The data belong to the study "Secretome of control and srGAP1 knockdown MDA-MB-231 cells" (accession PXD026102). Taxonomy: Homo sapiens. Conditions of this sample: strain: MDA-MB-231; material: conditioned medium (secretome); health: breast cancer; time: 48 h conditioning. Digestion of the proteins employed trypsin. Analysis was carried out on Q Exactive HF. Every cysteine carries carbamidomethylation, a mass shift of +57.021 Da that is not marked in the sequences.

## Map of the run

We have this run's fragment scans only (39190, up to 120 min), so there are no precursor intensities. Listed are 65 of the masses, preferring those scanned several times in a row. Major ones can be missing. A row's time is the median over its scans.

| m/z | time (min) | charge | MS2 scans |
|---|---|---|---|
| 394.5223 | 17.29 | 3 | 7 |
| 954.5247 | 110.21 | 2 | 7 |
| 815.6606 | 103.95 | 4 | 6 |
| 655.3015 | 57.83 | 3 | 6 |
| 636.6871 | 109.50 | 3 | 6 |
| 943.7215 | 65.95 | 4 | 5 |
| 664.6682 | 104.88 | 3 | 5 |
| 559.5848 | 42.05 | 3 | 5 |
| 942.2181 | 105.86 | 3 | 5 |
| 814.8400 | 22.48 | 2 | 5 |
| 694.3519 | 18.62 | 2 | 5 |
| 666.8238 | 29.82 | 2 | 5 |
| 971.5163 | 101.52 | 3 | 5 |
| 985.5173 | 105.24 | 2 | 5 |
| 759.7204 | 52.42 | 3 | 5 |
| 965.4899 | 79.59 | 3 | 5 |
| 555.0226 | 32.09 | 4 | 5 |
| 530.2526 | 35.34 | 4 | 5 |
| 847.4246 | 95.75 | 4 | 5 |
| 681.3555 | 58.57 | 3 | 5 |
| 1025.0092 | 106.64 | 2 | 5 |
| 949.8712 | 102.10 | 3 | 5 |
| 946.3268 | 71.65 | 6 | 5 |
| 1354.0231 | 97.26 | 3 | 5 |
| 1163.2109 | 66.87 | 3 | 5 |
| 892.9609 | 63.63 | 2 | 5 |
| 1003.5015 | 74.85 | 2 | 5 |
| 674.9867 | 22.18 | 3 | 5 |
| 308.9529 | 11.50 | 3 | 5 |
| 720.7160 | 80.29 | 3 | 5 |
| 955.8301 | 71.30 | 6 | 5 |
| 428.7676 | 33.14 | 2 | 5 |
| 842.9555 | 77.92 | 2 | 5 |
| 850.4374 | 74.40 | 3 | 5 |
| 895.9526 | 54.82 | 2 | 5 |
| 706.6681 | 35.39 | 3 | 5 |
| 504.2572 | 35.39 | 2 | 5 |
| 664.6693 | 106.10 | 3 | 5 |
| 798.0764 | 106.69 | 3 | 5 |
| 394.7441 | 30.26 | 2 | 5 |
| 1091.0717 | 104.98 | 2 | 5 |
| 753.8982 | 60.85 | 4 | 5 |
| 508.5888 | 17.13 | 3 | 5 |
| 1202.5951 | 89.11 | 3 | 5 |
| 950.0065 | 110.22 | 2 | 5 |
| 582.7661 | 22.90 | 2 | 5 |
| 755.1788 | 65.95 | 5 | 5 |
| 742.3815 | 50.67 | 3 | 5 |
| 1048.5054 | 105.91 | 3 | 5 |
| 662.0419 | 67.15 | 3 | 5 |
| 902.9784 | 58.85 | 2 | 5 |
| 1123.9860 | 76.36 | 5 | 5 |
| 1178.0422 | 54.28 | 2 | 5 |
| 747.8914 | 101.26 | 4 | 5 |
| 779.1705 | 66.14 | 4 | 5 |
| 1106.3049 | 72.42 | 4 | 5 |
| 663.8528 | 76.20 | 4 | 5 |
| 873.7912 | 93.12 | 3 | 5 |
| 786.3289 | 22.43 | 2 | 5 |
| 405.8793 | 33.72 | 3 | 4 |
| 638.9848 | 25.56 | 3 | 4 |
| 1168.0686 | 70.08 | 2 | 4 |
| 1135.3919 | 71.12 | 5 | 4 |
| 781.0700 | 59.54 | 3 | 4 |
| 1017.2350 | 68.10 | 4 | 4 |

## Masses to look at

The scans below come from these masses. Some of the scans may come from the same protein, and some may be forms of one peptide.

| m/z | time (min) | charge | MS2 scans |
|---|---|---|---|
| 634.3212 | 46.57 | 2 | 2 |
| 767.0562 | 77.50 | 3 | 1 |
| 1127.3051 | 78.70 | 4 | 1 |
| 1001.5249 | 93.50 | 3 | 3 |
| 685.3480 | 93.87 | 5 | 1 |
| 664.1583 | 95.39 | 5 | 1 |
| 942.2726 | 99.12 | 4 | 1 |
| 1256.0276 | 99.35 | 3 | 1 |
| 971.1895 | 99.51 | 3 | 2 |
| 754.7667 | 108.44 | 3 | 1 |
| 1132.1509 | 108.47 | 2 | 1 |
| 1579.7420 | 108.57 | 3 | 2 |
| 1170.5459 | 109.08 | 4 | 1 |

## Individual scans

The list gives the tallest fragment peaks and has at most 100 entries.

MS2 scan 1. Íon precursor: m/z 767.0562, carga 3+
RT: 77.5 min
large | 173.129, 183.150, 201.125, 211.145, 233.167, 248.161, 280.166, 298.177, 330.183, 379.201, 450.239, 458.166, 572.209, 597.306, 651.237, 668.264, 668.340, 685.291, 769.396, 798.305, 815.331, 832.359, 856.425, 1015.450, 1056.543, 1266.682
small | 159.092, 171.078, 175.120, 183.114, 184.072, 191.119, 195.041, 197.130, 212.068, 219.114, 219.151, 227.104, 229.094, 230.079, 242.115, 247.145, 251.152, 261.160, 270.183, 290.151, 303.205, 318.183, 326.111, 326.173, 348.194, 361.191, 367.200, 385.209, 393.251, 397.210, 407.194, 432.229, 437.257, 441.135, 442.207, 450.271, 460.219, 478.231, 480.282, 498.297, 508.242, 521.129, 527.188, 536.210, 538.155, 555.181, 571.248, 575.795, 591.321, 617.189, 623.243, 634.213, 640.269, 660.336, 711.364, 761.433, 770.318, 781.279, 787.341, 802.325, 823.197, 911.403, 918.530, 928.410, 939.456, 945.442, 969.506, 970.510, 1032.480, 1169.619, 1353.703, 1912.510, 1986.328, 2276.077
Sequence: NNNDNIFLSPLSISTAFAMTK with an M+1 precursor [fairly high]
Protein: Antithrombin-III (SERPINC1, P41361, Bos taurus), a common contaminant
Peak identities: 173.13: int(LS-CO); 183.11: int(LS-H2O); 183.15: int(PL-CO); 191.12: int(AF-CO); 201.13: int(LS); 211.15: int(PL); 212.07: b2-NH3; 219.11: int(AF); 229.09: b2; 230.08: int(ND); 233.17: int(IF-CO); 248.16: y2; 261.16: int(IF); 280.17: int(LSP-H2O); 290.15: y5-H2O++; 298.18: int(LSP); 326.11: b3-NH3; 330.18: int(FLS-H2O); 348.19: int(FLS); 361.19: y3-H2O; 379.20: y3; 385.21: int(SPLS); 407.19: int(STAF); 432.23: y4-H2O; 441.14: b4-NH3; 450.24: y4; 458.17: b4; 555.18: b5-NH3; 572.21: b5; 597.31: y5; 668.26: b6-NH3; 668.34: y6; 685.29: b6; 769.40: y7; 815.33: b7-NH3; 832.36: b7; 856.43: y8; 928.41: b8-NH3; 945.44: b8; 969.51: y9; 970.51: y9 13C; 1015.45: b9-NH3; 1032.48: b9; 1056.54: y10; 1169.62: y11; 1266.68: y12; 1353.70: y13

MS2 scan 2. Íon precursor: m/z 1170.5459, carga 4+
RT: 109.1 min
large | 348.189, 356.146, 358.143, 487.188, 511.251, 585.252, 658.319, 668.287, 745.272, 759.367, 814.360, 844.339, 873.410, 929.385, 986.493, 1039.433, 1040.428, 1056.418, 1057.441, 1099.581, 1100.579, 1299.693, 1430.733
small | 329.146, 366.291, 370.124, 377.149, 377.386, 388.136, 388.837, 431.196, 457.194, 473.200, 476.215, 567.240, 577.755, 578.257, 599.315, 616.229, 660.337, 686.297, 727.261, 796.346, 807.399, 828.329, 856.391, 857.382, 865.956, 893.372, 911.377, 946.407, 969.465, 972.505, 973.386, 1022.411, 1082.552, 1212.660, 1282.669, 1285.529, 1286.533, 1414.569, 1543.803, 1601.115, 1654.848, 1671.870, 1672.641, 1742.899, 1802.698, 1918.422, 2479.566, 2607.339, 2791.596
Sequence: PEETQTQDQPMEEEEVETFAFQAEIAQLMSLIINTFYSNK [fairly high]
Protein: Heat shock protein HSP 90-alpha (HSP90AA1, P07900) (or a close relative)
Peak identities: 329.15: int(QAE); 348.19: y3; 356.15: b3; 358.14: int(PME); 370.12: int(EEE-H2O); 388.14: int(EEE); 457.19: b4; 473.20: int(QTQD); 476.22: int(FQAE); 487.19: int(PMEE); 511.25: y4; 567.24: b5-H2O; 585.25: b5; 616.23: int(PMEEE); 658.32: y5; 668.29: b6-H2O; 686.30: b6; 745.27: int(PMEEEE); 759.37: y6; 796.35: b7-H2O; 814.36: b7; 856.39: y7-NH3; 873.41: y7; 911.38: b8-H2O; 929.39: b8; 969.47: y8-NH3; 986.49: y8; 1039.43: b9-H2O; 1040.43: b9-H2O 13C; 1057.44: b9; 1082.55: y9-NH3; 1099.58: y9; 1100.58: y9 13C; 1212.66: y10; 1282.67: y11-NH3; 1285.53: b11; 1286.53: b11 13C; 1299.69: y11; 1414.57: b12; 1430.73: y12; 1543.80: y13; 1654.85: y14-NH3; 1671.87: y14; 1742.90: y15

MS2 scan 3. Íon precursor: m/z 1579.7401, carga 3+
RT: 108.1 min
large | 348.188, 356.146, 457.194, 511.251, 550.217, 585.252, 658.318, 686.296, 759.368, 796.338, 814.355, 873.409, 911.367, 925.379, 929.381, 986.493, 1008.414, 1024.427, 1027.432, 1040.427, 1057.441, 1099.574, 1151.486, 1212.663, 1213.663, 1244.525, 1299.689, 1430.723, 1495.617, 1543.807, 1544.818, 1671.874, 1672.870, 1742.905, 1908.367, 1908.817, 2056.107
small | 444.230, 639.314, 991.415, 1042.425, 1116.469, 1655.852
Compared with scan 2, this peptide measures about 58.04 Da heavier. Recurring here: scan 2's y8, y9, y10, y11, y12, y13, y14 and y15.
Sequence: (+42.01)-PEETQTQDQPM(+15.99)EEEEVETFAFQAEIAQLMSLIINTFYSNK [fairly high]
Protein: Heat shock protein HSP 90-alpha (HSP90AA1, P07900) (or a close relative)
Peak identities: 348.19: y3; 444.23: int(AQLM); 511.25: y4; 658.32: y5; 759.37: y6; 873.41: y7; 986.49: y8; 1099.57: y9; 1212.66: y10; 1213.66: y10 13C; 1299.69: y11; 1430.72: y12; 1543.81: y13; 1544.82: y13 13C; 1671.87: y14; 1672.87: y14 13C; 1742.91: y15

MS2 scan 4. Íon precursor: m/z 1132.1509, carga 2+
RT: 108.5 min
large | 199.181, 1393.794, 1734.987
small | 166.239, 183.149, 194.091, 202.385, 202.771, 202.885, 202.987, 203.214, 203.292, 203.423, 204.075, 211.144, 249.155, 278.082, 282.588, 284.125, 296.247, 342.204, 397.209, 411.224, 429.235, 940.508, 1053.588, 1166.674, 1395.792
Sequence: LIDSVPLMNLLLTLLSTSYR with an M+1 precursor [fairly high]
Protein: E3 ubiquitin-protein ligase UBR4 (UBR4, Q5T4S7)
Peak identities: 183.15: int(PL-CO); 199.18: a2; 211.14: int(PL); 342.20: b3; 411.22: b4-H2O; 429.24: b4; 940.51: y8; 1053.59: y9; 1166.67: y10; 1393.79: y12; 1734.99: y15

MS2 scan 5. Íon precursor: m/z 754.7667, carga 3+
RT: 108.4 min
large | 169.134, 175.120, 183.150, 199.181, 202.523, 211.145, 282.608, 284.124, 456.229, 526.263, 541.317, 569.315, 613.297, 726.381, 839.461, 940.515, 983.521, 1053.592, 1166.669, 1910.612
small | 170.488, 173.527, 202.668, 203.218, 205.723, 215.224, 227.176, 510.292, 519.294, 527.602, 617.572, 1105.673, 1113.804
Sequence: LIDSVPLMNLLLTLLSTSYR [high]
Protein: E3 ubiquitin-protein ligase UBR4 (UBR4, Q5T4S7)
Peak identities: 175.12: y1; 183.15: int(PL-CO); 199.18: a2; 211.15: int(PL); 227.18: b2; 456.23: int(PLMN); 510.29: b5-H2O; 526.26: y4; 569.32: int(PLMNL); 613.30: y5; 726.38: y6; 839.46: y7; 940.52: y8; 983.52: b9; 1053.59: y9; 1166.67: y10

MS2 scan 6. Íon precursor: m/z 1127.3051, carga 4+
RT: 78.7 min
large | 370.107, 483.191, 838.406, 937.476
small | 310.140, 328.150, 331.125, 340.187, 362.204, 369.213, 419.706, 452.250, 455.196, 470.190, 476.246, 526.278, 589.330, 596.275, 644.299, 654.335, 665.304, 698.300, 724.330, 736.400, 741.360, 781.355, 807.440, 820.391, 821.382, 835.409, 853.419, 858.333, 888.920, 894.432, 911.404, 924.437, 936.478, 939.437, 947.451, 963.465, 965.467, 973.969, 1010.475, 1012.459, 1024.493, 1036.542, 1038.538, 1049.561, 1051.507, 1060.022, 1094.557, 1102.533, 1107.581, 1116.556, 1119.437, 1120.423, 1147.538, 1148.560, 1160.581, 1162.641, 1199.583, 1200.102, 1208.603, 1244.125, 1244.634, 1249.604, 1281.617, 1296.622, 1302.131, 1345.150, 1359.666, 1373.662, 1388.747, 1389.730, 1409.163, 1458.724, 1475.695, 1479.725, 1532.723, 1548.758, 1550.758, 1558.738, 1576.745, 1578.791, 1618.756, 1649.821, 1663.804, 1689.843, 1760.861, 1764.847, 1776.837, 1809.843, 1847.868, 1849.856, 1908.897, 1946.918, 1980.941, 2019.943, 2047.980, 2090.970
Sequence: no reliable match

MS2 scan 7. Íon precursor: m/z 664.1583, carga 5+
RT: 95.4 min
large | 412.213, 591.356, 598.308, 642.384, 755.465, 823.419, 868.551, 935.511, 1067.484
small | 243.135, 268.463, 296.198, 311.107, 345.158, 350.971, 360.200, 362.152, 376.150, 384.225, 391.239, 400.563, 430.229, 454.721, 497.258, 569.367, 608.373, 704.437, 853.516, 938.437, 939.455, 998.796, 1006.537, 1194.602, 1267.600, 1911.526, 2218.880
Sequence: SVKDLVILLYETALLSSGFSLEDPQTHANR [fairly high]
Protein: Heat shock protein HSP 90-alpha (HSP90AA1, P07900)
Peak identities: 243.14: int(LE); 360.20: y3; 412.21: y7++; 430.23: b4; 497.26: y4; 598.31: y5; 642.38: b6; 755.47: b7; 823.42: y7; 868.55: b8; 938.44: y8; 1067.48: y9; 1267.60: y11

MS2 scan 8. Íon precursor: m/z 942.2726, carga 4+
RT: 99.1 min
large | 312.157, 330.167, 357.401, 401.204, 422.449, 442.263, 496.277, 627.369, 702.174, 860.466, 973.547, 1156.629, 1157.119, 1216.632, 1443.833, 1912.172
Sequence: AIISELVSISELAQPLESGTHFPLFLLCLQQLAK [low]
Protein: Eukaryotic translation initiation factor 4 gamma 2 (EIF4G2, P78344), if the peptide is right
Peak identities: 312.16: int(ISE-H2O); 330.17: int(ISE); 401.20: int(SELA); 442.26: y4-NH3; 496.28: b5-H2O; 627.37: b6; 860.47: y7; 973.55: y8; 1156.63: y20++; 1443.83: y12

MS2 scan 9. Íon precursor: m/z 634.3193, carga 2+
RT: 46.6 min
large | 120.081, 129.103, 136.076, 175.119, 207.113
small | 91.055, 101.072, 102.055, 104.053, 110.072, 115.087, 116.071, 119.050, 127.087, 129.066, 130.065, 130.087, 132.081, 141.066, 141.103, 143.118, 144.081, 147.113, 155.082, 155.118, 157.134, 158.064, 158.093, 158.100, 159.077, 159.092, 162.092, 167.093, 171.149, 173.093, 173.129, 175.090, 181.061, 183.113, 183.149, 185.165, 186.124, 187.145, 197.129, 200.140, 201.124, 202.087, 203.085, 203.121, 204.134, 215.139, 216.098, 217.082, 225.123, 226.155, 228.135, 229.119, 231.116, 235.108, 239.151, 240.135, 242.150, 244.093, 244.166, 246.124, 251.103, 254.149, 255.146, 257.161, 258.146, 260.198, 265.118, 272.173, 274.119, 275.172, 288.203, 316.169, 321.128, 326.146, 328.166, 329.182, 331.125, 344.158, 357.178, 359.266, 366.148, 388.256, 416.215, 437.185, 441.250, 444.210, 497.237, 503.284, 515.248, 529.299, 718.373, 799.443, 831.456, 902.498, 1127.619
Sequence: SFMALSQDIQK [fairly high]
Protein: Caprin-1 (CAPRIN1, Q14444)
Peak identities: 101.07: Imm-Q; 104.05: Imm-M; 120.08: Imm-F; 129.10: y1-H2O; 130.09: y1-NH3; 147.11: y1; 207.11: a2; 235.11: b2; 257.16: y2-H2O; 258.15: y2-NH3; 275.17: y2; 316.17: int(MAL); 329.18: int(LSQ); 331.13: int(SQD); 357.18: int(QDI); 366.15: b3; 388.26: y3; 437.19: b4; 444.21: int(LSQD); 503.28: y4; 718.37: y6; 831.46: y7; 902.50: y8

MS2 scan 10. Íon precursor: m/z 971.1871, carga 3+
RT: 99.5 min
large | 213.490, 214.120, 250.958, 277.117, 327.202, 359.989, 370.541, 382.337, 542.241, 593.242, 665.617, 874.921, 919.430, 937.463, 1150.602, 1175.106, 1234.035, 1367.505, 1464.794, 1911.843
Sequence: NVLIFDLGGGTFDVSILTIEDGIFEVK [low]
Protein: Heat shock cognate 71 kDa protein (HSPA8, P11142) (or a close relative), if the peptide is right
Peak identities: 214.12: b2; 327.20: b3; 919.43: y8-NH3; 1150.60: y10

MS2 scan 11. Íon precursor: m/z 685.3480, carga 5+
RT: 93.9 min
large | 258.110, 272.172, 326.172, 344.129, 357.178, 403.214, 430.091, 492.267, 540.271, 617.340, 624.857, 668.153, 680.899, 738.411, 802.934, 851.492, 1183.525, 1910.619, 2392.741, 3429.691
Sequence: VEKELTPEVLQEWLDELEEMMLVVHMPR [low]
Protein: Antithrombin-III (SERPINC1, P01008), if the peptide is right
Peak identities: 272.17: y2; 326.17: int(PEV); 403.21: y3; 540.27: y4; 738.41: y6; 851.49: y7

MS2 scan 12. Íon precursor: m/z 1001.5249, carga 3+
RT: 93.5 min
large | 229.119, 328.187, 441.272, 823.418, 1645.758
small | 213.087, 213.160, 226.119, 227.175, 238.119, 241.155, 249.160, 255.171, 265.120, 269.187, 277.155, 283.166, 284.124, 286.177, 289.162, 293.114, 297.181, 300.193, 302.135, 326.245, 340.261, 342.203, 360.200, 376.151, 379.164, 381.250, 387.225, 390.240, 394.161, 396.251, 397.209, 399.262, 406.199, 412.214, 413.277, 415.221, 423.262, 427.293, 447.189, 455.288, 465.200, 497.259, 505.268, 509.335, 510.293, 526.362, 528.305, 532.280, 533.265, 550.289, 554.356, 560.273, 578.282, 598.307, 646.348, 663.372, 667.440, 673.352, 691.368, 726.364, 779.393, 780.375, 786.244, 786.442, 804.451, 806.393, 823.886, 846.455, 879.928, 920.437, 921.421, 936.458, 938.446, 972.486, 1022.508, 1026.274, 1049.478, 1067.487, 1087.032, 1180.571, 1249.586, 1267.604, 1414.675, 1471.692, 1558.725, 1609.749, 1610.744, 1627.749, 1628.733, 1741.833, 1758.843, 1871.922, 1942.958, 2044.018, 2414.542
Against scan 7, the neutral mass is about 314.20 Da lighter. The peaks in common include scan 7's y3, y4, y5, y7, y7++, y8, y9 and y11. Moved by the same mass: scan 7's b6 to 328.19 (b3 here), b7 to 441.27 (b4 here), b8 to 554.36 (b5 here).
Sequence: DLVILLYETALLSSGFSLEDPQTHANR [high]
Protein: Heat shock protein HSP 90-alpha (HSP90AA1, P07900)
Peak identities: 213.09: int(DP); 213.16: int(LV); 226.12: int(PQ); 227.18: int(IL); 229.12: b2; 249.16: int(LY-CO); 265.12: int(YE-CO); 277.16: int(LY); 284.12: int(ETA-H2O); 286.18: int(TAL); 289.16: y2; 293.11: int(YE); 300.19: a3; 302.14: int(ETA); 326.25: int(LVI); 328.19: b3; 340.26: int(ILL); 360.20: y3; 376.15: int(YET-H2O); 379.16: int(SSGF); 390.24: int(LLY); 394.16: int(YET); 399.26: int(TALL); 406.20: int(LYE); 412.21: y7++; 413.28: a4; 415.22: int(ETAL); 423.26: b4-H2O; 441.27: b4; 465.20: int(YETA); 497.26: y4; 526.36: a5; 554.36: b5; 598.31: y5; 667.44: b6; 726.36: y6; 806.39: y7-NH3; 823.42: y7; 879.93: y16++; 920.44: y8-H2O; 921.42: y8-NH3; 938.45: y8; 1022.51: y19++; 1049.48: y9-H2O; 1067.49: y9; 1087.03: y20++; 1180.57: y10; 1249.59: y11-H2O; 1267.60: y11; 1414.68: y12; 1471.69: y13; 1558.73: y14; 1627.75: y15-H2O; 1628.73: y15-NH3; 1645.76: y15; 1758.84: y16; 1871.92: y17; 1942.96: y18; 2044.02: y19

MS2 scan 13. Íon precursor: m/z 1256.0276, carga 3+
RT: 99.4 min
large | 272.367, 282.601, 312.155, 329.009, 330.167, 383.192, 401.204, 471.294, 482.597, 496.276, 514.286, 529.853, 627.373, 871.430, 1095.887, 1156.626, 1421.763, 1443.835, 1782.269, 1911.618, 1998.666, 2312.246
Sequence: AIISELVSISELAQPLESGTHFPLFLLCLQQLAK [low]
Protein: Eukaryotic translation initiation factor 4 gamma 2 (EIF4G2, P78344), if the peptide is right
Peak identities: 312.16: int(ISE-H2O); 330.17: int(ISE); 401.20: int(SELA); 471.29: int(PLFL); 496.28: b5-H2O; 514.29: b5; 627.37: b6; 1156.63: y20++; 1443.84: y12; 2312.25: y20

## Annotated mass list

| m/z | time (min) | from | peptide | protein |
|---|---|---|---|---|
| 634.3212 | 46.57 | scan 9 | SFMALSQDIQK | CAPRIN1 |
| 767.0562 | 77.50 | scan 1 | NNNDNIFLSPLSISTAFAMTK with an M+1 precursor | SERPINC1 of Bos taurus, a contaminant |
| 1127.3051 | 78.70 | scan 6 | no label | - |
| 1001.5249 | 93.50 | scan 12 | DLVILLYETALLSSGFSLEDPQTHANR | HSP90AA1 |
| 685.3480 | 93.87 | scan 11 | VEKELTPEVLQEWLDELEEMMLVVHMPR (uncertain) | SERPINC1, if the peptide is right |
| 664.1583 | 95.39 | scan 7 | SVKDLVILLYETALLSSGFSLEDPQTHANR | HSP90AA1 |
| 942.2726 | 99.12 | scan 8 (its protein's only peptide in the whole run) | AIISELVSISELAQPLESGTHFPLFLLCLQQLAK (uncertain) | EIF4G2, if the peptide is right (rests on one peptide) |
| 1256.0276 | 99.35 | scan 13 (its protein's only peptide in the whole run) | AIISELVSISELAQPLESGTHFPLFLLCLQQLAK (uncertain) | EIF4G2, if the peptide is right (rests on one peptide) |
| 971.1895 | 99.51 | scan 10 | NVLIFDLGGGTFDVSILTIEDGIFEVK (uncertain) | HSPA8 (or a close relative), if the peptide is right |
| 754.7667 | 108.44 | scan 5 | LIDSVPLMNLLLTLLSTSYR | UBR4 |
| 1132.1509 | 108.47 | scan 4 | LIDSVPLMNLLLTLLSTSYR with an M+1 precursor | UBR4 |
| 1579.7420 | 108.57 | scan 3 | (+42.01)-PEETQTQDQPM(+15.99)EEEEVETFAFQAEIAQLMSLIINTFYSNK | HSP90AA1 (or a close relative) |
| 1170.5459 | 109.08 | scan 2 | PEETQTQDQPMEEEEVETFAFQAEIAQLMSLIINTFYSNK | HSP90AA1 (or a close relative) |

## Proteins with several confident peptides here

- Scans 2, 3, 7 and 12: 3 peptides of Heat shock protein HSP 90-alpha (HSP90AA1, P07900). These scans cover residues 2-41 and 658-687 of its 732 residues. 1 of the peptides could also come from a close relative.